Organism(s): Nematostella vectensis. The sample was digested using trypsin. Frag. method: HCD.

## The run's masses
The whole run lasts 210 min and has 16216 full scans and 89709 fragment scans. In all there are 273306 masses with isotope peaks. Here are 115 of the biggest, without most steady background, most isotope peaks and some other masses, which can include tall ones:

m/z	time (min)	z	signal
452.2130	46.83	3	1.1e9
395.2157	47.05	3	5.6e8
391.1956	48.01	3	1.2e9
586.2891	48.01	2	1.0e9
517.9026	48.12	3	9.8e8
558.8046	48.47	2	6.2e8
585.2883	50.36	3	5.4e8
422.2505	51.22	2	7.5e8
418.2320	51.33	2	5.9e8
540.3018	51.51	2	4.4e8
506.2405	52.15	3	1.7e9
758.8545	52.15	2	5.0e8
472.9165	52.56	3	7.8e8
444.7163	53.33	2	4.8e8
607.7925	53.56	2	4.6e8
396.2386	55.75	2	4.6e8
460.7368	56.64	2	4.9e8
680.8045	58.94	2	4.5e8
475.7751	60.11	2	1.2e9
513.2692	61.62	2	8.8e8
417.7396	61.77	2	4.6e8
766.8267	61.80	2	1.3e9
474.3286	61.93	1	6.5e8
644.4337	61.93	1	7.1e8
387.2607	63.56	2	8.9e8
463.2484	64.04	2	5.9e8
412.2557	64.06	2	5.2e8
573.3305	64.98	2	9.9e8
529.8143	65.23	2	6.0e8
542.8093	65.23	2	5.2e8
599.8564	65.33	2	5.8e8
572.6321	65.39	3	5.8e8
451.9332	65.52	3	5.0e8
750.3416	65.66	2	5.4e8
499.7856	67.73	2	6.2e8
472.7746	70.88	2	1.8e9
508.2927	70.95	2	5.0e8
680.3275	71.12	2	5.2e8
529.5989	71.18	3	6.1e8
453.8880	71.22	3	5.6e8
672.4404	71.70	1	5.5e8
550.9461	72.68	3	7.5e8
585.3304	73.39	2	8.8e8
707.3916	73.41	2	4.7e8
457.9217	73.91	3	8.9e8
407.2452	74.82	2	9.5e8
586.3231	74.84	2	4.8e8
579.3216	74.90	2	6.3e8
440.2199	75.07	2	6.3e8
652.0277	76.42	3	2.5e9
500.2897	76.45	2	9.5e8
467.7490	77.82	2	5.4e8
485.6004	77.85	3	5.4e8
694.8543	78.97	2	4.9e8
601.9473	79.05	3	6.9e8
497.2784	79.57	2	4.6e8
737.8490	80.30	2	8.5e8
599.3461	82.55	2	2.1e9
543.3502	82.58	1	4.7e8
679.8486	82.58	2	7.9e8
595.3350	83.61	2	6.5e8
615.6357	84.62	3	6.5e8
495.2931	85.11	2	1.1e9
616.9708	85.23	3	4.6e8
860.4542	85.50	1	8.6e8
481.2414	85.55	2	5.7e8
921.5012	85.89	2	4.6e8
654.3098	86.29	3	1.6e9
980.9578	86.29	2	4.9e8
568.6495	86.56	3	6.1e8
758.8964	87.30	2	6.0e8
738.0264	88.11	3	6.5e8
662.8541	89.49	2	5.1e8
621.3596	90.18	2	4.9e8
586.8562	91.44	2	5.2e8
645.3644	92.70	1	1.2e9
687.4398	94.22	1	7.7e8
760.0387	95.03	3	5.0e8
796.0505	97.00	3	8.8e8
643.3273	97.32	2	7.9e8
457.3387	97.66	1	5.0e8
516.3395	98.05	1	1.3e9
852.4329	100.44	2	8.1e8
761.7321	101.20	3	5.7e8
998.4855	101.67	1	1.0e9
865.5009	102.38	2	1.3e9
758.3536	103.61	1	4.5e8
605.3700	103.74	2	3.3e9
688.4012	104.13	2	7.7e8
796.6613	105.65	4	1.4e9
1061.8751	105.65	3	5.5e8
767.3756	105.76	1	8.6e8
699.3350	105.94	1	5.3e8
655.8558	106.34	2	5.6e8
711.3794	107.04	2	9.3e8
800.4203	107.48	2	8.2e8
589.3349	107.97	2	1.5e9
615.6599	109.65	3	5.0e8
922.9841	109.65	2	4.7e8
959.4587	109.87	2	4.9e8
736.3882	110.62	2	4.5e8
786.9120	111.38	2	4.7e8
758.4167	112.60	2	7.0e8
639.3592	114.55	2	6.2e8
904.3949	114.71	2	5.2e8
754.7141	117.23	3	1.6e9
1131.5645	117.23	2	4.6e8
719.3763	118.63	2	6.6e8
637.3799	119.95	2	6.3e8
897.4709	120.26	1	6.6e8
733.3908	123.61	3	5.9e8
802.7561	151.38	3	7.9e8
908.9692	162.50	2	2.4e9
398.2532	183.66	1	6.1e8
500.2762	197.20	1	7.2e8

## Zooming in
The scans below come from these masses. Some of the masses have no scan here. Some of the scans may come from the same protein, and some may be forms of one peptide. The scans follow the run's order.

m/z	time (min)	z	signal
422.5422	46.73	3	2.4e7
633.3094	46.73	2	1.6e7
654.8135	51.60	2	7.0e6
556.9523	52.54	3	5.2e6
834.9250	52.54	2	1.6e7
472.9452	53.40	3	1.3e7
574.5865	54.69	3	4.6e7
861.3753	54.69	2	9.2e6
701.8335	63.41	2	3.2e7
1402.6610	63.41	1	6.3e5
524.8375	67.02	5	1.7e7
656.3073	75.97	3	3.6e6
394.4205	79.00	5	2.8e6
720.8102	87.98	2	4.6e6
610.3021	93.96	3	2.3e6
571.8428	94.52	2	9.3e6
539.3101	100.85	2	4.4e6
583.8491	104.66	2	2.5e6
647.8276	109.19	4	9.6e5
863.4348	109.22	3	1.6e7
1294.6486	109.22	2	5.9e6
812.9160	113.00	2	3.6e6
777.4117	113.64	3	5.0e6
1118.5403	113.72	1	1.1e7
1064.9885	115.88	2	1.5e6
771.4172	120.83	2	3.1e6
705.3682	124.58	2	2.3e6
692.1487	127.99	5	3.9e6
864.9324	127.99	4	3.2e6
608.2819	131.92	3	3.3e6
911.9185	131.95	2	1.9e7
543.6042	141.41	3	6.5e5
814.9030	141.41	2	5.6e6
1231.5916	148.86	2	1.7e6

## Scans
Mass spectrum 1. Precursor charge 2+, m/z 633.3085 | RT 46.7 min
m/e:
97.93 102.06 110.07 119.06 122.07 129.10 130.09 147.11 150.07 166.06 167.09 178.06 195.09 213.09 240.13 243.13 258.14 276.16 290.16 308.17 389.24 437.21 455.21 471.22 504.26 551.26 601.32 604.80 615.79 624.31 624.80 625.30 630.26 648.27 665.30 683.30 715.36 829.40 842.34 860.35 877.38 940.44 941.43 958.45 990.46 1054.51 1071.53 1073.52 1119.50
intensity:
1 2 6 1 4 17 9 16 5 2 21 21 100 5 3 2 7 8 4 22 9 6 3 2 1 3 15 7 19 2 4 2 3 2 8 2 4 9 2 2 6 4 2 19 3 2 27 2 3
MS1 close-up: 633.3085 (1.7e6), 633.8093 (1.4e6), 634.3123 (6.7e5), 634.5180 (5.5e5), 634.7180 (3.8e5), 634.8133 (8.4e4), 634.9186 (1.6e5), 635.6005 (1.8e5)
Putative IDs: {"GHLENNPDLEK": "99%"}
Source protein: 60S acidic ribosomal protein P0 (NEMVEDRAFT_v1g237425, A7SQ36)
Peak labels: b2 = 195.09, y9 = 1071.53, b3 = 308.17, a2 = 167.09, y8 = 958.45, y1-H2O = 129.10, y1 = 147.11, y5 = 601.32, y3 = 389.24, y7 = 829.40, y1-NH3 = 130.09, y2 = 276.16, b6 = 665.30, y10++ = 604.80, y2-H2O = 258.14, Imm-H = 110.07, b4 = 437.21, b8 = 877.38, PD internal = 213.09, b3-H2O = 290.16, y8-H2O = 940.44, y6 = 715.36, parent-NH3++ = 624.80, b9 = 990.46, b5 = 551.26, PDLE internal = 455.21, b10 = 1119.50, LE internal = 243.13, parent-H2O++ = 624.31, Imm-E = 102.06, b6-NH3 = 648.27, y9-NH3 = 1054.51, y8-NH3 = 941.43, y8-NH3++ = 471.22, b8-NH3 = 860.35, y4 = 504.26

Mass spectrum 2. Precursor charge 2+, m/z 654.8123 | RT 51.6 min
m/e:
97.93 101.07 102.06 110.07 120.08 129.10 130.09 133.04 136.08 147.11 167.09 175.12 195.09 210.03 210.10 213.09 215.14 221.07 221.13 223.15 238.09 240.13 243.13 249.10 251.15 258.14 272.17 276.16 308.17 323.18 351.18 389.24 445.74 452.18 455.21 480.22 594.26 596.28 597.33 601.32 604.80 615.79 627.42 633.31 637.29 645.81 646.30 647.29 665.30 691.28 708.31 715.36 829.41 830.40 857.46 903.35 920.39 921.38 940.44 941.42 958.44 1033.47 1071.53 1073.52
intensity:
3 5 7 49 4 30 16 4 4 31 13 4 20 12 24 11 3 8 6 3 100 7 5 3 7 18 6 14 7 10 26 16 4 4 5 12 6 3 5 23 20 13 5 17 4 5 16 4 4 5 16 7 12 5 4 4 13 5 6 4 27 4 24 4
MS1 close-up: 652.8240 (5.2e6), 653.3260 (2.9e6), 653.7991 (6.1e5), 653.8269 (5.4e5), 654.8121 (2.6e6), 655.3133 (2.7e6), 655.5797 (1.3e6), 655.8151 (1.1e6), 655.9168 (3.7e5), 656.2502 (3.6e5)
Compared with scan 1, this peptide measures about 43.01 Da heavier. Recurring here: scan 1's y2, y3, y5, y6, y7, y8, y9 and y10++. Shifted by that mass: scan 1's b2 to 238.09, b3 to 351.18, b4 to 480.22, b5 to 594.26, b6 to 708.31.
Putative IDs: {"(carb)-GHLENNPDLEK": "90%"}
Source protein: 60S acidic ribosomal protein P0 (NEMVEDRAFT_v1g237425, A7SQ36)
Peak labels: b2 = 238.09, Imm-H = 110.07, y1 = 147.11, y1-H2O = 129.10, y8 = 958.44, b3 = 351.18, a2 = 210.10, y9 = 1071.53, y5 = 601.32, y10++ = 604.80, y2-H2O = 258.14, parent-NH3++ = 646.30, b6 = 708.31, y1-NH3 = 130.09, y3 = 389.24, y2 = 276.16, b8 = 920.39, y7 = 829.41, b4 = 480.22, PD internal = 213.09, a3 = 323.18, y6 = 715.36, HL internal = 251.15, Imm-E = 102.06, y8-H2O = 940.44, b5 = 594.26, b6-NH3 = 691.28, LE internal = 243.13, PDLE internal = 455.21, b8-NH3++ = 452.18, y8-NH3 = 941.42, b9 = 1033.47, y10-NH3++ = 596.28, HL-CO internal = 223.15, LE-CO internal = 215.14

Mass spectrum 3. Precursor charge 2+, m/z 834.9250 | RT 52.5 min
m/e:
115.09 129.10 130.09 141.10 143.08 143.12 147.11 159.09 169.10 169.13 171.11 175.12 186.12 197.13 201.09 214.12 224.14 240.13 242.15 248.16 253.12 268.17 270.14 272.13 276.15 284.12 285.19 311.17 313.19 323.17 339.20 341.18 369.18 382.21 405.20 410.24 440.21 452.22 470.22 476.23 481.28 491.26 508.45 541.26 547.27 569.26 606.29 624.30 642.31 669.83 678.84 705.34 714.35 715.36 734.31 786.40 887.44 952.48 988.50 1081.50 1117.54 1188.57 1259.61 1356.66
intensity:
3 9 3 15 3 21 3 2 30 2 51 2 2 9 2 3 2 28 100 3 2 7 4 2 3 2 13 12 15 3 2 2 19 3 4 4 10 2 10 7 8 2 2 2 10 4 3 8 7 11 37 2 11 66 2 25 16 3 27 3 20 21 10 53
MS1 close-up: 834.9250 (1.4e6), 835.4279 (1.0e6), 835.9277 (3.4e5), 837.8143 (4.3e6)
Putative IDs: {"AVAAPAAETTAPAAAEEK": "99%"}
Source protein: 60S acidic ribosomal protein P0 (NEMVEDRAFT_v1g237425, A7SQ36)
Peak labels: b3 = 242.15, y7 = 715.36, y14 = 1356.66, b2 = 171.11, y14++ = 678.84, AP internal = 169.10, AAP internal = 240.13, y10 = 988.50, y8 = 786.40, a2 = 143.12, y12 = 1188.57, y11 = 1117.54, PAAE internal = 369.18, y9 = 887.44, AP-CO internal = 141.10, b4 = 313.19, a4 = 285.19, AAPA internal = 311.17, y14-H2O++ = 669.83, y15++ = 714.35, PAAAE internal = 440.21, PAAET internal = 470.22, y5 = 547.27, y13 = 1259.61, y1-H2O = 129.10, b6 = 481.28, y4 = 476.23, PAAAEE internal = 569.26, TAP internal = 270.14, b5 = 410.24, y3 = 405.20, y1 = 147.11, y1-NH3 = 130.09, AA-CO internal = 115.09, y2 = 276.15, AA internal = 143.08, AAA internal = 214.12, AAE internal = 272.13, VAAP internal = 339.20, y15-H2O++ = 705.34, b3-H2O = 224.14, AE internal = 201.09

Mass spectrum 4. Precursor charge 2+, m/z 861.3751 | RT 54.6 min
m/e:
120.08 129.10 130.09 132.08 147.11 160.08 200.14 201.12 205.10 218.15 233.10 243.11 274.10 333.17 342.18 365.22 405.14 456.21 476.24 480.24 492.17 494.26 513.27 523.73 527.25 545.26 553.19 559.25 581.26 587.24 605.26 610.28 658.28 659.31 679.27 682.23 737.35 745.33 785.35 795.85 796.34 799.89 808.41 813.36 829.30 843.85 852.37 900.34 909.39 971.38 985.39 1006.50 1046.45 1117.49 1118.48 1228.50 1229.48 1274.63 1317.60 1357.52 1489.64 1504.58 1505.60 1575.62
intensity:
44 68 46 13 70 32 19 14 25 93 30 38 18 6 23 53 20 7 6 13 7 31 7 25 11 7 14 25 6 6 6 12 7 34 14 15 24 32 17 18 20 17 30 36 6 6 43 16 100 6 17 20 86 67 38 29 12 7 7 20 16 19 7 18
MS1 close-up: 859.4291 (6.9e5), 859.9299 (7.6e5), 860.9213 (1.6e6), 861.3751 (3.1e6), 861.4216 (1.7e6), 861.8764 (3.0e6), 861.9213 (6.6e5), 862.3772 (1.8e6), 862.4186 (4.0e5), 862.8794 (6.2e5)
Putative IDs: {"MTGDSLAHGDQDEFAK": "99%"}
Source protein: Calponin-homology (CH) domain-containing protein (NEMVEDRAFT_v1g244220, A7SC03)
Peak labels: y8 = 909.39, y2 = 218.15, y9 = 1046.45, y1 = 147.11, y1-H2O = 129.10, y10 = 1117.49, y3 = 365.22, y1-NH3 = 130.09, Imm-F = 120.08, y7 = 852.37, b8 = 813.36, y12++ = 659.31, y14++ = 745.33, y4 = 494.26, b2 = 233.10, b12 = 1228.50, y9++ = 523.73, y10++ = 559.25, a2 = 205.10, y6 = 737.35, b13 = 1357.52, b4 = 405.14, y2-H2O = 200.14, b14 = 1504.58, b15 = 1575.62, y15++ = 795.85, b10 = 985.39, y14 = 1489.64, y2-NH3 = 201.12, b13++ = 679.27, b7-H2O = 658.28, y12 = 1317.60, b5 = 492.17, b6-H2O = 587.24, y4-H2O = 476.24, b6 = 605.26

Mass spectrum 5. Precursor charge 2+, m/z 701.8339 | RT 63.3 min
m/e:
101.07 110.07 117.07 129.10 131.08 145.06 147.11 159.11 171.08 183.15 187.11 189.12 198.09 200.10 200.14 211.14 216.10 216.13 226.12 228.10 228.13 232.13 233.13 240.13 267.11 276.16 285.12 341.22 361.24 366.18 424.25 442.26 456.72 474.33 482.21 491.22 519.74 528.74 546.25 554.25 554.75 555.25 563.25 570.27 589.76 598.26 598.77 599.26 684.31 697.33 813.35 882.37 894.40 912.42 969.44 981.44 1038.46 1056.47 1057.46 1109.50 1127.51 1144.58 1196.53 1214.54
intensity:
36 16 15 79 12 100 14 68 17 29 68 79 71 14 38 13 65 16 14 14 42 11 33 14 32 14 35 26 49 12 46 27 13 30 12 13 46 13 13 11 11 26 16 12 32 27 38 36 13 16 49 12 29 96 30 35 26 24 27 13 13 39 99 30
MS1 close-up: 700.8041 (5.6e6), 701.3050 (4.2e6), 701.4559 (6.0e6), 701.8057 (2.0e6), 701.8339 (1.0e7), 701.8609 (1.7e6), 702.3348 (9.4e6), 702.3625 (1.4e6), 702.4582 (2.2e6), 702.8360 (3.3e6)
Putative IDs: {"GSAPSHFEVGSASVA": "99%"}
Source protein: 40S ribosomal protein S19 (NEMVEDRAFT_v1g172396, A7SN77)
Peak labels: b2 = 145.06, b13-H2O = 1196.53, b9 = 912.42, y2 = 189.12, b3-H2O = 198.09, SV-CO internal = 159.11, SV internal = 187.11, b3 = 216.10, b8 = 813.35, b11-H2O++ = 519.74, b13-H2O++ = 598.77, b13 = 1214.54, b10 = 969.44, b9-H2O = 894.40, PSHFE internal = 598.26, b11-H2O = 1038.46, b12-H2O++ = 555.25, b11 = 1056.47, PSHFEV internal = 697.33, Imm-H = 110.07, a2 = 117.07, y3 = 276.16, b11++ = 528.74, b12 = 1127.51, b9++ = 456.72, b12-H2O = 1109.50, b7 = 684.31

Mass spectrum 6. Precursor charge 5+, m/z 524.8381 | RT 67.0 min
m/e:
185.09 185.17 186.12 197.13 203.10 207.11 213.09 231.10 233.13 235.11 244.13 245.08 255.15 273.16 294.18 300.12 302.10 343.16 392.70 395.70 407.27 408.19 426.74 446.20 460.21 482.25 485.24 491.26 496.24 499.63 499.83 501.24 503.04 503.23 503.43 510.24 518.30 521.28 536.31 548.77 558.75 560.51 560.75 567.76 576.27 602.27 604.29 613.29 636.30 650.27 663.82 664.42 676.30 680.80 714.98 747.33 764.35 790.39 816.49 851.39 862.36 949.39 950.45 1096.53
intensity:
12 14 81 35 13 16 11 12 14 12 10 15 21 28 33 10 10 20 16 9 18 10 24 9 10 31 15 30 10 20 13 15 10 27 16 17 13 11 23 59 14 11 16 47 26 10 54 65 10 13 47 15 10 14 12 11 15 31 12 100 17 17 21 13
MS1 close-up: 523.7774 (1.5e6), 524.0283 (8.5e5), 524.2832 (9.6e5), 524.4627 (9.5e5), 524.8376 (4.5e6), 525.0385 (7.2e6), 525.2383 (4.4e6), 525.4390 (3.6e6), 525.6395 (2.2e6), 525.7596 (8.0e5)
Putative IDs: unknown

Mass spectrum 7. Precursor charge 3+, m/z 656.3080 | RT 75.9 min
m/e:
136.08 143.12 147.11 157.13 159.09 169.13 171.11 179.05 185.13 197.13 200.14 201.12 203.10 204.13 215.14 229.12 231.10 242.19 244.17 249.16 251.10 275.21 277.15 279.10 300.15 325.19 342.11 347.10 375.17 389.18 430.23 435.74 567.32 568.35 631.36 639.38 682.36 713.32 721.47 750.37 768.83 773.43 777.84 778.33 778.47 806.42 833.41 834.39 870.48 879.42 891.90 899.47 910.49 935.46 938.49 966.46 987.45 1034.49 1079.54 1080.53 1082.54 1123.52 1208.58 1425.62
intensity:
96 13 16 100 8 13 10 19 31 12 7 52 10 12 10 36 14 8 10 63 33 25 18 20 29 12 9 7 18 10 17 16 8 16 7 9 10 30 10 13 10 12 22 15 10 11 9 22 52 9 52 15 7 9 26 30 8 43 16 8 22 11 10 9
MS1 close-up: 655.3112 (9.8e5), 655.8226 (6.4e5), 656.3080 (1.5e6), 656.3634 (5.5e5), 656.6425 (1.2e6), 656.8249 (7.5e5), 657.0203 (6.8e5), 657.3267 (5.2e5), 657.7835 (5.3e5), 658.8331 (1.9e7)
Putative IDs: {"AIDLEGC(cam)ELSEC(cam)SLDKK": "99%"}
Source protein: PH domain-containing protein (NEMVEDRAFT_v1g238689, A7RJ73)
Peak labels: a2 = 157.13, y15++ = 891.90, b2 = 185.13, y8 = 966.46, y12++ = 713.32, b3 = 300.15, y2 = 275.21, y14++ = 834.39, y13++ = 777.84, y1 = 147.11, y9 = 1079.54, y6 = 750.37, y13-H2O++ = 768.83, y10 = 1208.58, y7 = 879.42, EGC(cam) internal = 347.10

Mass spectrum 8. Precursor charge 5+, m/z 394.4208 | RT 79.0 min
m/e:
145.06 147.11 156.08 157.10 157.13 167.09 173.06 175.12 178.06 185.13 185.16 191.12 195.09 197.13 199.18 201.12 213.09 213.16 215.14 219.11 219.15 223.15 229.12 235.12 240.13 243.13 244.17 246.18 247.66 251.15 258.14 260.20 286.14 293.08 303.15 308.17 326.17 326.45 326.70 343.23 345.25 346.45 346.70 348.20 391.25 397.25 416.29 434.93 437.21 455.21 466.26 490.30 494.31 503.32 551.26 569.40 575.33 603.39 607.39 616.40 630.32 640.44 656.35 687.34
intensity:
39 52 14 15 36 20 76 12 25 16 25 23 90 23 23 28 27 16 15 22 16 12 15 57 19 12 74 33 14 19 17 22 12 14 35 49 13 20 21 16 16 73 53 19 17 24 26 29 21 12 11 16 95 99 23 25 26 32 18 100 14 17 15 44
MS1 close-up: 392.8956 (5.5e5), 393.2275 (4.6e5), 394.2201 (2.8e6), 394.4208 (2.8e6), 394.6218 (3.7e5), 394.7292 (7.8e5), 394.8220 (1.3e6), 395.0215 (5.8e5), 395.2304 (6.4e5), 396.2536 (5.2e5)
Putative IDs: {"GHLENNPDLEKLLPHIK picked at isotope +1": "98%"}
Source protein: 60S acidic ribosomal protein P0 (NEMVEDRAFT_v1g237425, A7SQ36)
Peak labels: y4 = 494.31, b2 = 195.09, y1 = 147.11, b3 = 308.17, y11+++ = 434.93, y3 = 397.25, b5 = 551.26, b4++ = 219.11, y2 = 260.20, b4 = 437.21, a2 = 167.09, LPH internal = 348.20, y5 = 607.39, y4++ = 247.66, PDL internal = 326.17, PDLE internal = 455.21

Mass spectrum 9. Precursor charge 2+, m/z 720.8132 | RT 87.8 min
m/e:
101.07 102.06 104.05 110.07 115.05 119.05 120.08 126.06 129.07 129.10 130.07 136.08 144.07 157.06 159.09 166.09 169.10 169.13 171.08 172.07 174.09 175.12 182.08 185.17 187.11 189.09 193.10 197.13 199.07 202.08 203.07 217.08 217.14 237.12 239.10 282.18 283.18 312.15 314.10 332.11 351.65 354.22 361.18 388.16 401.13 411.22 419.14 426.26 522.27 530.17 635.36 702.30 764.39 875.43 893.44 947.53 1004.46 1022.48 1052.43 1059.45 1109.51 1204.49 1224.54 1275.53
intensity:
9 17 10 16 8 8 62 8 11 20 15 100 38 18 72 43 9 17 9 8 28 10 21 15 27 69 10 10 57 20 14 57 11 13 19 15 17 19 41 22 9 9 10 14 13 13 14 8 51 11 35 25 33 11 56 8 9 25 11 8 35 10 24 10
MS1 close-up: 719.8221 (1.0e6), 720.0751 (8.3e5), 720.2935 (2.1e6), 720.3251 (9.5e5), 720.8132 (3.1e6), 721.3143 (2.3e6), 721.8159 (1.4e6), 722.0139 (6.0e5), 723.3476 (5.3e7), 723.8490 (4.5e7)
Putative IDs: {"DTDSEEEIREAF": "99%"}
Source protein: EF-hand domain-containing protein (NEMVEDRAFT_v1g239788, A7RPI8)
Peak labels: a2 = 189.09, Imm-F = 120.08, b2-H2O = 199.07, b2 = 217.08, y7 = 893.44, y4 = 522.27, y1 = 166.09, b3-H2O = 314.10, y5 = 635.36, y9 = 1109.51, y6 = 764.39, y8 = 1022.48, y10 = 1224.54, b3 = 332.11, Imm-E = 102.06, b4 = 419.14, DS internal = 203.07, b4-H2O = 401.13, y2 = 237.12, y7-H2O = 875.43, b5-H2O = 530.17, b10 = 1204.49, b11 = 1275.53, y8-H2O = 1004.46

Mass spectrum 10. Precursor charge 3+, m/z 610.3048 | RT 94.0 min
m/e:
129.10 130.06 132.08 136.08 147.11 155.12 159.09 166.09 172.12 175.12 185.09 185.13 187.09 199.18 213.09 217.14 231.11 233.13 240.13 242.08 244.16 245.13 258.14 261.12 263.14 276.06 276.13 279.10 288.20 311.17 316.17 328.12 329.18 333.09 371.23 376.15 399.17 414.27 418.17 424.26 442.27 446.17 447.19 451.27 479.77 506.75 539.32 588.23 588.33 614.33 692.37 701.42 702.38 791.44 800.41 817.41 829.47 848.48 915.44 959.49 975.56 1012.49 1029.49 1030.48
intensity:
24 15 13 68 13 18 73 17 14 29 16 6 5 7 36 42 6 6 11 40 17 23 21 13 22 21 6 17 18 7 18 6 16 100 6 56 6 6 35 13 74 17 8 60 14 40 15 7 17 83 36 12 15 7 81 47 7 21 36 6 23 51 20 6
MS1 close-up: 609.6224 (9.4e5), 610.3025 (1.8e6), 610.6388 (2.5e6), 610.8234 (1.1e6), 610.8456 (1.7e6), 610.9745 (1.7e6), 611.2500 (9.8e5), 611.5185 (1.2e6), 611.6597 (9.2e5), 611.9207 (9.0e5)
Putative IDs: {"KELAPYDPDWYYIR": "99%"}
Source protein: 40S ribosomal protein S19 (NEMVEDRAFT_v1g172396, A7SN77)
Peak labels: y4 = 614.33, y5 = 800.41, b4 = 442.27, Imm-W = 159.09, Imm-Y = 136.08, y3 = 451.27, PYD internal = 376.15, y7 = 1012.49, b7 = 817.41, y7++ = 506.75, DP internal = 213.09, y6 = 915.44, y1 = 175.12, b2 = 258.14, b9 = 1029.49, y2 = 288.20, YD internal = 279.10, DP-CO internal = 185.09, b5 = 539.32, b6 = 702.38, b4-H2O = 424.26, PY internal = 261.12, b2-H2O = 240.13, APYD internal = 447.19, PYDPD internal = 588.23, PY-CO internal = 233.13, PDW internal = 399.17, LA internal = 185.13, b3 = 371.23, a4 = 414.27, DPD internal = 328.12

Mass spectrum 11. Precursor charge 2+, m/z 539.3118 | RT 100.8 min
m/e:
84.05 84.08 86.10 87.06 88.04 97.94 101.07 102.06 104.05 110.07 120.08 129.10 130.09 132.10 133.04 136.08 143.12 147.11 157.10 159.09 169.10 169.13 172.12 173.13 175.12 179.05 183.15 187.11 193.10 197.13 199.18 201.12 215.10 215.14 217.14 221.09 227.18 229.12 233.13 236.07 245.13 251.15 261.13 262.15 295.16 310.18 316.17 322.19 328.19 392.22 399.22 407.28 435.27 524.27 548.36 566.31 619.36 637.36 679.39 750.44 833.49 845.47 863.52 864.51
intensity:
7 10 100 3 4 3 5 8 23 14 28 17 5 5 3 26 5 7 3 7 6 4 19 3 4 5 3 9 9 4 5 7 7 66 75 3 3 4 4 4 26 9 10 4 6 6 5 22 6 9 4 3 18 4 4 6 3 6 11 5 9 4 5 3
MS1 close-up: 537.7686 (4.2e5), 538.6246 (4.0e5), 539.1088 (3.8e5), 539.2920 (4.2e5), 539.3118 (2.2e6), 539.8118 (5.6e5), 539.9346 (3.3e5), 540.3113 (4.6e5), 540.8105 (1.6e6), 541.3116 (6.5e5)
Putative IDs: {"VDLLIDVYK": "99%"}
Source protein: UspA domain-containing protein (NEMVEDRAFT_v1g211421, A7SFD3)
Peak labels: Imm-L/I = 86.10, Imm-Y = 136.08, y1-H2O = 129.10, Imm-K-NH3 = 84.08, a2 = 187.11, y3-NH3 = 392.22, b2 = 215.10, y1 = 147.11, y2 = 310.18, y5 = 637.36, b3 = 328.19, y7 = 863.52, y6 = 750.44, y1-NH3 = 130.09, y4 = 524.27, Imm-D = 88.04

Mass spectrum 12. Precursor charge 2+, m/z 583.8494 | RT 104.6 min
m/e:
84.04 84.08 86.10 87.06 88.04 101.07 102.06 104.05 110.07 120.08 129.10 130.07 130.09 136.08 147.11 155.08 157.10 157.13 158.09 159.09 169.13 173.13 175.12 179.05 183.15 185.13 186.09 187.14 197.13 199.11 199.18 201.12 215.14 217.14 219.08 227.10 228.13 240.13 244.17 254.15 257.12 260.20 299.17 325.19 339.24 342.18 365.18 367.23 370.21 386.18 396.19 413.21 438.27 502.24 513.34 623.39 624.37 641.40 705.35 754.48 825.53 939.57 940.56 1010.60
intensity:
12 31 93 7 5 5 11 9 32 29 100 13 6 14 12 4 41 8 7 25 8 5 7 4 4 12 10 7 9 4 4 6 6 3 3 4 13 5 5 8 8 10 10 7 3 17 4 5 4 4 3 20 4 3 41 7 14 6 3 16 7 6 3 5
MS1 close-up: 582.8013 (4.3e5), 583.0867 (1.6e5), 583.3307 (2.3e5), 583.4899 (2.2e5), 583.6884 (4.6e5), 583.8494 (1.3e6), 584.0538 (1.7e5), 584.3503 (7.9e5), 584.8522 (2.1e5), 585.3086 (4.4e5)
Putative IDs: {"(carb)-LANAIQPGVIK": "90%"}
Source protein: Calponin-homology (CH) domain-containing protein (NEMVEDRAFT_v1g244220, A7SC03)
Peak labels: a1 = 129.10, Imm-L/I = 86.10, b1 = 157.10, y5 = 513.34, Imm-K-NH3 = 84.08, b4 = 413.21, b3 = 342.18, y7 = 754.48, y6-NH3 = 624.37, b2 = 228.13, Imm-Q-NH3 = 84.04, y1 = 147.11, AI internal = 185.13, AN internal = 186.09, NAI internal = 299.17, y2 = 260.20, ANA internal = 257.12, AI-CO internal = 157.13, PGV internal = 254.15, Imm-N = 87.06, AN-CO internal = 158.09, y1-NH3 = 130.09, y9 = 939.57, y6 = 641.40, Imm-Q = 101.07, PGVI internal = 367.23, y10 = 1010.60, ANAI internal = 370.21, PG internal = 155.08, b4-NH3 = 396.19

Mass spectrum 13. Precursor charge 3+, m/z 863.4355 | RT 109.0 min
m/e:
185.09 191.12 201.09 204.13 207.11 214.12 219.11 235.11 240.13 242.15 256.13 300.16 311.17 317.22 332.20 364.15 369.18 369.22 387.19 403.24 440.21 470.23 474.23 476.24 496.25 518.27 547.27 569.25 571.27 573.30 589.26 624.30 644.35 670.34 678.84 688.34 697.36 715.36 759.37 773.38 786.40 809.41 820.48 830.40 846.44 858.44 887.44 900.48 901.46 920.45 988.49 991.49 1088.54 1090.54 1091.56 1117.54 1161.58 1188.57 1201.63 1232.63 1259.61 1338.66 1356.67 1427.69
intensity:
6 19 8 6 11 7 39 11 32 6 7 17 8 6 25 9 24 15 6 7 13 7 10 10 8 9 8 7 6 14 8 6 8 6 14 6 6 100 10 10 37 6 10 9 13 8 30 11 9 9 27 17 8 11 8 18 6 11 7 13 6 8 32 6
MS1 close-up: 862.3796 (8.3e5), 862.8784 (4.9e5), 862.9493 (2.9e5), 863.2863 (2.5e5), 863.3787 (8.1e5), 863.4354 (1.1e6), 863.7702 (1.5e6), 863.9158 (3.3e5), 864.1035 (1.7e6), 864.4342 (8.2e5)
Relative to scan 3, this peptide measures about 919.45 Da heavier. Recurring here: that scan's y8, y9, y10, y11, y12, y13, y14 and y14++. Shifted by that mass: scan 3's b3 to 1161.58 (b12 here), b4 to 1232.63 (b13 here).
Putative IDs: {"AFLADPSAFAVAAPAAETTAPAAAEEK": "99%"}
Source protein: 60S acidic ribosomal protein P0 (NEMVEDRAFT_v1g237425, A7SQ36)
Peak labels: y7 = 715.36, b2 = 219.11, y8 = 786.40, y14 = 1356.67, AAP internal = 240.13, y9 = 887.44, y10 = 988.49, b3 = 332.20, PAAE internal = 369.18, a2 = 191.12, y11 = 1117.54, b10 = 991.49, LAD internal = 300.16, y14++ = 678.84, PSAFAV internal = 573.30, b13 = 1232.63, PAAAE internal = 440.21, y12 = 1188.57, b8 = 773.38, PSAFA internal = 474.23, y4 = 476.24, b5 = 518.27, b9 = 920.45, y5 = 547.27, y14-H2O = 1338.66, AAPA internal = 311.17, AE internal = 201.09, PSA internal = 256.13, PAAET internal = 470.23, PAAAEE internal = 569.25, AAA internal = 214.12, y15 = 1427.69, y7-H2O = 697.36, PS internal = 185.09, PAAETT internal = 571.27, b12 = 1161.58, y13 = 1259.61, y3-H2O = 387.19, AVA internal = 242.15

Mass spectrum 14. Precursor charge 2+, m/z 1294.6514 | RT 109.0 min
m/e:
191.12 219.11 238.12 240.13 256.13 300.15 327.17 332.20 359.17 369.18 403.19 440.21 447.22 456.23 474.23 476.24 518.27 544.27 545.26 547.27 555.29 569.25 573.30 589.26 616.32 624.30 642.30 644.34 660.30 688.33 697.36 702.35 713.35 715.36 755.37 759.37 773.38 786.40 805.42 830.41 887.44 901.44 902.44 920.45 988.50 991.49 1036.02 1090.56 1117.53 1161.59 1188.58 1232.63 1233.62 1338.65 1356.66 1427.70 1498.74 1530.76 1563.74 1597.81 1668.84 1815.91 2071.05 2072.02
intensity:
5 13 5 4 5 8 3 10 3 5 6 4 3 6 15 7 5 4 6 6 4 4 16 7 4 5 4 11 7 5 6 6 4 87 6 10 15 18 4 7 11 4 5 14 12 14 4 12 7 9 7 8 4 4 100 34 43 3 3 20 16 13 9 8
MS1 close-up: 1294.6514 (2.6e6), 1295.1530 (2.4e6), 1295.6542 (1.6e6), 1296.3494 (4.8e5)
The same neutral mass as scan 13, at another charge and at about the same time. The peaks in common include that scan's y7, y8, y9, y10, y11, y12, y14 and y15.
Putative IDs: {"AFLADPSAFAVAAPAAETTAPAAAEEK": "99%"}
Source protein: 60S acidic ribosomal protein P0 (NEMVEDRAFT_v1g237425, A7SQ36)
Peak labels: y14 = 1356.66, y7 = 715.36, y16 = 1498.74, y15 = 1427.70, y17 = 1597.81, y8 = 786.40, y18 = 1668.84, PSAFAV internal = 573.30, PSAFA internal = 474.23, b8 = 773.38, b10 = 991.49, b9 = 920.45, b2 = 219.11, y19 = 1815.91, y10 = 988.50, b11 = 1090.56, y9 = 887.44, b3 = 332.20, y22 = 2071.05, b12 = 1161.59, b13 = 1232.63, LAD internal = 300.15, y11 = 1117.53, y12 = 1188.58, y4 = 476.24, y5 = 547.27, b7 = 702.35, b8-H2O = 755.37, y7-H2O = 697.36, PSA-H2O internal = 238.12, a2 = 191.12, PSA internal = 256.13, b9-H2O = 902.44, PAAE internal = 369.18, AAP internal = 240.13, PAAAE internal = 440.21, y14-H2O = 1338.65, y22++ = 1036.02, FLAD internal = 447.22

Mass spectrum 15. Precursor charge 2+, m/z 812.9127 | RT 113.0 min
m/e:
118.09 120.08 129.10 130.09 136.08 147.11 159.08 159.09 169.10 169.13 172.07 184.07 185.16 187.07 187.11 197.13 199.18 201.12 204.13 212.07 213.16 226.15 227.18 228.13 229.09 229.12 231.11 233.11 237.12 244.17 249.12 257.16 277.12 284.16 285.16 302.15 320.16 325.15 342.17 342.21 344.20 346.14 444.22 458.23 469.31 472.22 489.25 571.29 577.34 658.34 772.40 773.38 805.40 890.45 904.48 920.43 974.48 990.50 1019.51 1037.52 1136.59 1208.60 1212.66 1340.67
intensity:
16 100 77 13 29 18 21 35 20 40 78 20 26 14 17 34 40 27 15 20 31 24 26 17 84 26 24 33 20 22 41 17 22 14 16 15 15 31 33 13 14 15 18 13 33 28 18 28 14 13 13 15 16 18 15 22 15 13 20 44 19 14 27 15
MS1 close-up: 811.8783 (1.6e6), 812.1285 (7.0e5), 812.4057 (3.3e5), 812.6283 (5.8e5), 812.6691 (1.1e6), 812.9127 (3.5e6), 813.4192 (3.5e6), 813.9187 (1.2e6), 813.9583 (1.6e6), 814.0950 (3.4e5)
Putative IDs: {"GNIGFVFTKEDLADV": "99%"}
Source protein: 60S acidic ribosomal protein P0 (NEMVEDRAFT_v1g237425, A7SQ36)
Peak labels: Imm-F = 120.08, b2 = 172.07, y9 = 1037.52, y2 = 233.11, b4-NH3 = 325.15, b6-NH3 = 571.29, b5-NH3 = 472.22, y9-H2O = 1019.51, y10 = 1136.59, b5 = 489.25, y8 = 890.45, a3 = 257.16, b3 = 285.16, y1 = 118.09, y12 = 1340.67, b11 = 1208.60

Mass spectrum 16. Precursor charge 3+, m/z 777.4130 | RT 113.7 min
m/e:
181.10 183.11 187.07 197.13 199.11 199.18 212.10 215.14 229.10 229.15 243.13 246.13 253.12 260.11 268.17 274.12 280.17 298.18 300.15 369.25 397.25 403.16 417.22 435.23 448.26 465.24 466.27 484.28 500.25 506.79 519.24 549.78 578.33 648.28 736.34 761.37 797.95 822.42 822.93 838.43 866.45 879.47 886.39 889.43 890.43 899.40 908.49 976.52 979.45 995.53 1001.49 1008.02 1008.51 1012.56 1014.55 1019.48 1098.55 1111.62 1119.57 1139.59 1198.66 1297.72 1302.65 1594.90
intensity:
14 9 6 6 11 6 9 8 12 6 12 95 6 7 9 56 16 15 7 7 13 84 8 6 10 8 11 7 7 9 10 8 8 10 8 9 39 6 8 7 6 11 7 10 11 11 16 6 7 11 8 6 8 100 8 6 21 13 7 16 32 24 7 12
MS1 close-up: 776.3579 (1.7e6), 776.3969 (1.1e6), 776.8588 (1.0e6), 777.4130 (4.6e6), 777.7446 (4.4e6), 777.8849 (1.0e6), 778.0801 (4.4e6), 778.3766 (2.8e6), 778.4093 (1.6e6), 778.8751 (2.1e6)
Putative IDs: {"C(cam)LEIGYPTVVSVPHSIINGFK": "99%"}
Source protein: 60S acidic ribosomal protein P0 (NEMVEDRAFT_v1g237425, A7SQ36)
Peak labels: y9 = 1012.56, a2 = 246.13, b3 = 403.16, b2 = 274.12, y15++ = 797.95, y11 = 1198.66, y12 = 1297.72, PTV-H2O internal = 280.17, PTV internal = 298.18, PT-H2O internal = 181.10, PTVV internal = 397.25, y10 = 1111.62, LE internal = 243.13, y15 = 1594.90, PT internal = 199.11, y9-NH3 = 995.53, y9++ = 506.79, LE-CO internal = 215.14, b6 = 736.34, y5 = 578.33, y4 = 465.24, PTVVS internal = 484.28, EIG internal = 300.15, VP internal = 197.13

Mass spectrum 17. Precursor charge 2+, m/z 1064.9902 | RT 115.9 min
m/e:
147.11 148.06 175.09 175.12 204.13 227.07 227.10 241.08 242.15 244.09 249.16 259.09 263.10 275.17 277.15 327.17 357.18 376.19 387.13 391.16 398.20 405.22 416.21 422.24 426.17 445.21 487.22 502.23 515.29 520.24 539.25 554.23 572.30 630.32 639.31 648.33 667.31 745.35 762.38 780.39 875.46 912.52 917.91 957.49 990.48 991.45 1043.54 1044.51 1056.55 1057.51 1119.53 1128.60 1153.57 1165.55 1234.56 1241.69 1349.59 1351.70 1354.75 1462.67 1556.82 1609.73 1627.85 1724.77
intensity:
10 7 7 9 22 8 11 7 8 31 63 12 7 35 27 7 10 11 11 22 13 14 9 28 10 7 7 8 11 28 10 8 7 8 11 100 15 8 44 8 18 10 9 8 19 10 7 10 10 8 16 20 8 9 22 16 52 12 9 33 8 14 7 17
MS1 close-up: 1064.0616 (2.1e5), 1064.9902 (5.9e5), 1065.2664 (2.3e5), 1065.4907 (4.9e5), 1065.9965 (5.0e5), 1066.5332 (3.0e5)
Putative IDs: {"YIQDFLDDEDINPEFAGK": "99%"}
Source protein: Uncharacterized protein (NEMVEDRAFT_v1g248306, A7T065)
Peak labels: y6 = 648.33, a2 = 249.16, y12 = 1349.59, y7 = 762.38, y3 = 275.17, y13 = 1462.67, QD internal = 244.09, b4 = 520.24, y4 = 422.24, b2 = 277.15, QDF internal = 391.16, y2 = 204.13, y11 = 1234.56, y9 = 990.48, y8 = 875.46, y15 = 1724.77, y10 = 1119.53, b5 = 667.31, b3 = 405.22, y14 = 1609.73, PE internal = 227.10, DFL internal = 376.19, a5 = 639.31, IQD internal = 357.18, y1 = 147.11, y16-H2O++ = 917.91, y7-NH3 = 745.35, b4-H2O = 502.23, y6-H2O = 630.32, b6 = 780.39, IQ internal = 242.15, DF internal = 263.10, PEFA internal = 445.21

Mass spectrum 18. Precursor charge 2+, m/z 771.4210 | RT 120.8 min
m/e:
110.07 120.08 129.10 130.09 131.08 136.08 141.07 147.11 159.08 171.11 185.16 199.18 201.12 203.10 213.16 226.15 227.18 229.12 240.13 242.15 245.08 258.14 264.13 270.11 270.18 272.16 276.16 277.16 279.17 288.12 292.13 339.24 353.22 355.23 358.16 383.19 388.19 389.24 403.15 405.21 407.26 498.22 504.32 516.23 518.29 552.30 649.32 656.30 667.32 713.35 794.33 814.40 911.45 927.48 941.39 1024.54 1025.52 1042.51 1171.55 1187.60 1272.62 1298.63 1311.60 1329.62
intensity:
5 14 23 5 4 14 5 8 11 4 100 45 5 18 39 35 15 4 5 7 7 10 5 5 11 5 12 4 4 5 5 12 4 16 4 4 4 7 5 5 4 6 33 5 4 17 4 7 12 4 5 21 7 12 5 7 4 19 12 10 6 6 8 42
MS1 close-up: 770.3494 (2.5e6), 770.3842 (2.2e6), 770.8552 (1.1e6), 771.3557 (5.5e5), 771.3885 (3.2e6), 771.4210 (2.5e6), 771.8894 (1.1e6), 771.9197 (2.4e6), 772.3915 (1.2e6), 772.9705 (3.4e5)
Putative IDs: {"IIQYLDEYPKLF": "90%"}
Source protein: 60S acidic ribosomal protein P0 (NEMVEDRAFT_v1g237425, A7SQ36)
Peak labels: a2 = 199.18, y4 = 504.32, b3 = 355.23, b2 = 227.18, Imm-F = 120.08, Imm-Y = 136.08, PKL internal = 339.24, y9 = 1187.60, y7 = 911.45, y8 = 1024.54, y10-NH3 = 1298.63, IQY internal = 405.21, LDE internal = 358.16, y10-H2O++ = 649.32, b4 = 518.29, y3 = 407.26, y2 = 279.17

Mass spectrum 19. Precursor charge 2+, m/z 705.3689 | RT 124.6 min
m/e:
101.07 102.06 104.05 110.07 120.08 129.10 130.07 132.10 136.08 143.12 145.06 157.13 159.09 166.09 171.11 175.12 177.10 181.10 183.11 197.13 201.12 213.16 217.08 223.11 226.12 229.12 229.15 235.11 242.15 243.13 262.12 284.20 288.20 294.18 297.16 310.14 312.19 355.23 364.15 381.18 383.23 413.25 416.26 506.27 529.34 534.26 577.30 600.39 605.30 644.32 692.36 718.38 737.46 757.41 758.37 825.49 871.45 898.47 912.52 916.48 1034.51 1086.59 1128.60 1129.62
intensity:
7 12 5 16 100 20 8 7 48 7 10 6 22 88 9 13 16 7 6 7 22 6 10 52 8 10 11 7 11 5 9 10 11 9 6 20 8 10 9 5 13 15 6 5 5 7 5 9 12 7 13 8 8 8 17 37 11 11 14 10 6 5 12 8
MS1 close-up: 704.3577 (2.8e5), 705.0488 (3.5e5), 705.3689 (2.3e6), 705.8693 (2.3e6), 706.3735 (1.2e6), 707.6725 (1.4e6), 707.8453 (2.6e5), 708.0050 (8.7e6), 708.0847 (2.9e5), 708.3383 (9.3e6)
Putative IDs: {"IGIAYEAPTLASGF": "99%"}
Source protein: Proteasome subunit beta (NEMVEDRAFT_v1g167347, A7S7D6)
Peak labels: Imm-F = 120.08, y1 = 166.09, y2 = 223.11, Imm-Y = 136.08, y3 = 310.14, APTL internal = 383.23, y7 = 692.36, Imm-E = 102.06, b9-H2O = 898.47, GIA internal = 242.15, SG internal = 145.06, b3 = 284.20, b4 = 355.23, b9 = 916.48, PTL-H2O internal = 294.18, AYE internal = 364.15, b2 = 171.11, b7 = 718.38, PTL internal = 312.19, AY internal = 235.11, a2 = 143.12, y4 = 381.18, y6-H2O = 577.30

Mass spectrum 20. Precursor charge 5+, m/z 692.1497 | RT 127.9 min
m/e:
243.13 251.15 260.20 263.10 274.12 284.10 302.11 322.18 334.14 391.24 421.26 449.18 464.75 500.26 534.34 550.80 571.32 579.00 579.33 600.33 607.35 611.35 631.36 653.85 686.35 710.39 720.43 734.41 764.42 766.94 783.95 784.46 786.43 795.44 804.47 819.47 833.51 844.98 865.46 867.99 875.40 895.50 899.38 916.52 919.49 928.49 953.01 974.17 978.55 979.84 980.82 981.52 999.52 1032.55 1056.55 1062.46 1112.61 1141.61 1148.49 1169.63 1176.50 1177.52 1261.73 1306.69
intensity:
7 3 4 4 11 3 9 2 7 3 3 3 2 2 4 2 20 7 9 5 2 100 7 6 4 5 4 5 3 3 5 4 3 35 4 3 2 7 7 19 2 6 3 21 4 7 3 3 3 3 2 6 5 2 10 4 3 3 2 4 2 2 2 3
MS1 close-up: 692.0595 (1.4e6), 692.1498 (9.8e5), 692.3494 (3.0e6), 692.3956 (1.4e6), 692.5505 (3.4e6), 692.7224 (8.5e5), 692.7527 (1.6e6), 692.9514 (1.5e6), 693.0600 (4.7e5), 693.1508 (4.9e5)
Putative IDs: {"AFDWFLEHAYNTGDTVGILHIHDLSNVMIK": "99%"}
Source protein: UspA domain-containing protein (NEMVEDRAFT_v1g211421, A7SFD3)
Peak labels: y14++ = 795.44, y9 = 1056.55, b3 = 334.14, y15++ = 844.98, y18++ = 981.52, y11++ = 653.85, y16++ = 895.50, y12++ = 710.39, y10 = 1169.63, y8 = 919.49, y2 = 260.20, y7 = 804.47, y17++ = 953.01, y3 = 391.24, GILH internal = 421.26, FDW internal = 449.18, y13++ = 766.94, y26+++ = 979.84, y11 = 1306.69
Further peaks fit a co-eluting peptide: ELPPAVELLLAGGKDPLADR, charge 3, m/z 692.06; its peaks: b2 = 243.13, y5 = 571.32, b6 = 607.35, y6 = 686.35, y9 = 928.49, y10 = 999.52, y11 = 1112.61

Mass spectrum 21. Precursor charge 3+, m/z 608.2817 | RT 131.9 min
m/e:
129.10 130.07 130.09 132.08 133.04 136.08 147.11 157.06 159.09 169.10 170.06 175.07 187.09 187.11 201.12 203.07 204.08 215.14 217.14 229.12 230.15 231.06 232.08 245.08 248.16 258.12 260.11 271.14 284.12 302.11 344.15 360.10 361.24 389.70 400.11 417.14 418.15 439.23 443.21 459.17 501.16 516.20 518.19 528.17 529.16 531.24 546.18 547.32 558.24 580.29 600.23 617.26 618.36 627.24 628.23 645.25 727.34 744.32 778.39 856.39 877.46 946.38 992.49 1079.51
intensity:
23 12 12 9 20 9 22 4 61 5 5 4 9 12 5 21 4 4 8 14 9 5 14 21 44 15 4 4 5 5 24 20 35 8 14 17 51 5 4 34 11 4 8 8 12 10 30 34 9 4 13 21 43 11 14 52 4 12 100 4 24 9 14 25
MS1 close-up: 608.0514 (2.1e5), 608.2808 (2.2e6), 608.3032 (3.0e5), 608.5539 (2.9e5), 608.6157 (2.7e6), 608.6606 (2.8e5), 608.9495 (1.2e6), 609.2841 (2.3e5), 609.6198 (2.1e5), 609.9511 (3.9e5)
Putative IDs: {"WDDEVVSDVC(cam)AWITK": "99%"}
Source protein: Calponin-homology (CH) domain-containing protein (NEMVEDRAFT_v1g244220, A7SC03)
Peak labels: y6 = 778.39, Imm-W = 159.09, b5 = 645.25, C(cam)AW internal = 418.15, y2 = 248.16, y5 = 618.36, y3 = 361.24, y4 = 547.32, DDEV internal = 459.17, b4 = 546.18, y9 = 1079.51, DEV internal = 344.15, y7 = 877.46, y1-H2O = 129.10, y1 = 147.11, SD internal = 203.07, DE internal = 245.08, a5 = 617.26, DDE internal = 360.10, Imm-C(cam) = 133.04, b3 = 417.14, AW internal = 258.12, EV internal = 229.12, y8 = 992.49, C(cam)A internal = 232.08, b6 = 744.32, y1-NH3 = 130.09, VS internal = 187.11, b5-H2O = 627.24, C(cam)AWI internal = 531.24, y2-H2O = 230.15, b8 = 946.38, a4 = 518.19, b4-H2O = 528.17, y6++ = 389.70, VS-H2O internal = 169.10, y7++ = 439.23, DD internal = 231.06, b2 = 302.11, EV-CO internal = 201.12, C(cam)A-CO internal = 204.08, DEVV internal = 443.21, VC(cam) internal = 260.11, IT internal = 215.14, SD-CO internal = 175.07

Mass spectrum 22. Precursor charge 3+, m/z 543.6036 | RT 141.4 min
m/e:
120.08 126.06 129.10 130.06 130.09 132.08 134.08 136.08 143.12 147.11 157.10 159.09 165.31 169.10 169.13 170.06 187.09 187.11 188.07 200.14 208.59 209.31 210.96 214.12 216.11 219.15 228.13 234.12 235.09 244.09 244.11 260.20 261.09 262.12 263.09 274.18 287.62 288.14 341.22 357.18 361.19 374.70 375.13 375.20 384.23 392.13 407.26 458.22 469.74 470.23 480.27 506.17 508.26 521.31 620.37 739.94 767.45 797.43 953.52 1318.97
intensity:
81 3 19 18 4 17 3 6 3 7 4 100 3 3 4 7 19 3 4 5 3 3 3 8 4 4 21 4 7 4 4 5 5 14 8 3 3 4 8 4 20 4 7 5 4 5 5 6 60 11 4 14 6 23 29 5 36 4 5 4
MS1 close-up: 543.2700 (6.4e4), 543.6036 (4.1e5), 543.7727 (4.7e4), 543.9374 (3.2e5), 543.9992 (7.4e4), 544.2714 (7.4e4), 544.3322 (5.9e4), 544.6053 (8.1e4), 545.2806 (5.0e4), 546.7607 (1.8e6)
Putative IDs: {"MMENIGWFVNFIK": "99%"}
Source protein: Calponin-homology (CH) domain-containing protein (NEMVEDRAFT_v1g244220, A7SC03)
Peak labels: Imm-W = 159.09, Imm-F = 120.08, y6 = 767.45, y5 = 620.37, y4 = 521.31, NI internal = 228.13, FVN internal = 361.19, y1-H2O = 129.10, b4 = 506.17, NF internal = 262.12, VN internal = 214.12, b2 = 263.09, a2 = 235.09, y1 = 147.11, MEN internal = 375.13, FVNF internal = 508.26, y7 = 953.52, b3 = 392.13, ME internal = 261.09, y2 = 260.20, NI-CO internal = 200.14, NFI internal = 375.20, y3 = 407.26, y6++ = 384.23, ENI internal = 357.18, y1-NH3 = 130.09, NF-CO internal = 234.12

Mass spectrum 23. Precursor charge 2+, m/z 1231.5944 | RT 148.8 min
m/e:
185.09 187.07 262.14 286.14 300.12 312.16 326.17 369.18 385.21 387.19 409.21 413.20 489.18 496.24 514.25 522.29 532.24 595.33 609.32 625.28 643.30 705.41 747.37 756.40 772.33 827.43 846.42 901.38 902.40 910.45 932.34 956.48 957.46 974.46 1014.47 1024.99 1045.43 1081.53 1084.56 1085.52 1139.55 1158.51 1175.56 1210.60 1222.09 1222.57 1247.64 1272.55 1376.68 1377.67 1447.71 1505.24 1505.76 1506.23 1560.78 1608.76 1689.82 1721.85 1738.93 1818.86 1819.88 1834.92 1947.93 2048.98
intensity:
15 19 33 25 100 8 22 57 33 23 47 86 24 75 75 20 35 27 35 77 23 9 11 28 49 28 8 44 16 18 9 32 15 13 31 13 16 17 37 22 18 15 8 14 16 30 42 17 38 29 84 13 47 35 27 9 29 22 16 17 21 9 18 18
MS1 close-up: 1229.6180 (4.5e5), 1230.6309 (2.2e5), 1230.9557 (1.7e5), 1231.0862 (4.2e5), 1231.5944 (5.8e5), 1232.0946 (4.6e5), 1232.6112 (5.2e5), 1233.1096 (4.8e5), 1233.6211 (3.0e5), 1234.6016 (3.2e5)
Putative IDs: {"ADQ(deam)LTEEQIAEFKEAFSLFDK picked at isotope +2": "45%", "ADQLTEEQ(deam)IAEFKEAFSLFDK picked at isotope +2": "35%", "ADQLTEEQIAEFKEAFSLFDK picked at isotope +3": "10%"}
Source protein: EF-hand domain-containing protein (NEMVEDRAFT_v1g239788, A7RPI8)
Peak labels (first sequence): y3 = 409.21, y9 = 1084.56, y5 = 609.32, y2 = 262.14, y8 = 956.48, y7 = 827.43, y6 = 756.40, y4 = 522.29, b2 = 187.07, parent-NH3++ = 1222.09, y16-NH3++ = 957.46

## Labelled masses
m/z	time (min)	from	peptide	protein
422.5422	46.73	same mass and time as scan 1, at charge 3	GHLENNPDLEK	60S acidic ribosomal protein P0 (A7SQ36)
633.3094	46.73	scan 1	GHLENNPDLEK	60S acidic ribosomal protein P0 (A7SQ36)
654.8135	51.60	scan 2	(carb)-GHLENNPDLEK	60S acidic ribosomal protein P0 (A7SQ36)
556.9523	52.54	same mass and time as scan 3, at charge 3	AVAAPAAETTAPAAAEEK	60S acidic ribosomal protein P0 (A7SQ36)
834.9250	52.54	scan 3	AVAAPAAETTAPAAAEEK	60S acidic ribosomal protein P0 (A7SQ36)
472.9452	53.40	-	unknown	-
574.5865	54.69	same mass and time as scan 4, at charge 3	MTGDSLAHGDQDEFAK	Calponin-homology (CH) domain-containing protein (A7SC03)
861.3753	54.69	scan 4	MTGDSLAHGDQDEFAK	Calponin-homology (CH) domain-containing protein (A7SC03)
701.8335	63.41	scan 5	GSAPSHFEVGSASVA	40S ribosomal protein S19 (A7SN77)
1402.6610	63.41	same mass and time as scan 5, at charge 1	GSAPSHFEVGSASVA	40S ribosomal protein S19 (A7SN77)
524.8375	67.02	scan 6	unknown	-
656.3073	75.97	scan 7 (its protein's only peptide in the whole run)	AIDLEGC(cam)ELSEC(cam)SLDKK	PH domain-containing protein (A7RJ73) (rests on one peptide)
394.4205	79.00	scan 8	GHLENNPDLEKLLPHIK picked at isotope +1	60S acidic ribosomal protein P0 (A7SQ36)
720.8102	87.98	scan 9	DTDSEEEIREAF	EF-hand domain-containing protein (A7RPI8)
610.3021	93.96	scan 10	KELAPYDPDWYYIR	40S ribosomal protein S19 (A7SN77)
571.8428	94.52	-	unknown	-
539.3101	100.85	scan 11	VDLLIDVYK	UspA domain-containing protein (A7SFD3)
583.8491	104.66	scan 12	(carb)-LANAIQPGVIK	Calponin-homology (CH) domain-containing protein (A7SC03)
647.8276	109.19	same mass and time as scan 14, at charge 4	AFLADPSAFAVAAPAAETTAPAAAEEK	60S acidic ribosomal protein P0 (A7SQ36)
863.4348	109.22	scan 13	AFLADPSAFAVAAPAAETTAPAAAEEK	60S acidic ribosomal protein P0 (A7SQ36)
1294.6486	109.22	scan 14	AFLADPSAFAVAAPAAETTAPAAAEEK	60S acidic ribosomal protein P0 (A7SQ36)
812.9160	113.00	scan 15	GNIGFVFTKEDLADV	60S acidic ribosomal protein P0 (A7SQ36)
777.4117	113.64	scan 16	C(cam)LEIGYPTVVSVPHSIINGFK	60S acidic ribosomal protein P0 (A7SQ36)
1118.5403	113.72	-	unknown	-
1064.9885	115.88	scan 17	YIQDFLDDEDINPEFAGK	Uncharacterized protein (A7T065)
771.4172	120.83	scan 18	IIQYLDEYPKLF	60S acidic ribosomal protein P0 (A7SQ36)
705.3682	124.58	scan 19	IGIAYEAPTLASGF	Proteasome subunit beta (A7S7D6)
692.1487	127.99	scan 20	AFDWFLEHAYNTGDTVGILHIHDLSNVMIK	UspA domain-containing protein (A7SFD3)
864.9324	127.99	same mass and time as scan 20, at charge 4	AFDWFLEHAYNTGDTVGILHIHDLSNVMIK	UspA domain-containing protein (A7SFD3)
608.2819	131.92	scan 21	WDDEVVSDVC(cam)AWITK	Calponin-homology (CH) domain-containing protein (A7SC03)
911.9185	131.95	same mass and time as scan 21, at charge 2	WDDEVVSDVC(cam)AWITK	Calponin-homology (CH) domain-containing protein (A7SC03)
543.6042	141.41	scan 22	MMENIGWFVNFIK	Calponin-homology (CH) domain-containing protein (A7SC03)
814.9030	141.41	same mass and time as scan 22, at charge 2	MMENIGWFVNFIK	Calponin-homology (CH) domain-containing protein (A7SC03)
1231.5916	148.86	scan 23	ADQ(deam)LTEEQIAEFKEAFSLFDK picked at isotope +2 (uncertain)	EF-hand domain-containing protein (A7RPI8)

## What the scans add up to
- Scans 1, 2, 3, 8, 13, 14, 15, 16 and 18: 7 peptides of 60S acidic ribosomal protein P0 (NEMVEDRAFT_v1g237425, A7SQ36). These scans cover residues 17-28, 67-98, 226-246 and 267-293 of its 313 residues.
- Scans 4, 12, 21 and 22: 4 peptides of Calponin-homology (CH) domain-containing protein (NEMVEDRAFT_v1g244220, A7SC03). These scans cover residues 19-49, 60-70 and 83-95 of its 135 residues.
- Scans 5 and 10: 2 peptides of 40S ribosomal protein S19 (NEMVEDRAFT_v1g172396, A7SN77). These scans cover residues 44-57 and 87-101 of its 143 residues.
- Scans 9 and 23: 2 peptides of EF-hand domain-containing protein (NEMVEDRAFT_v1g239788, A7RPI8). These scans cover residues 2-22 and 79-90 of its 149 residues.
- Scans 11 and 20: 2 peptides of UspA domain-containing protein (NEMVEDRAFT_v1g211421, A7SFD3). These scans cover residues 22-51 and 74-82 of its 157 residues.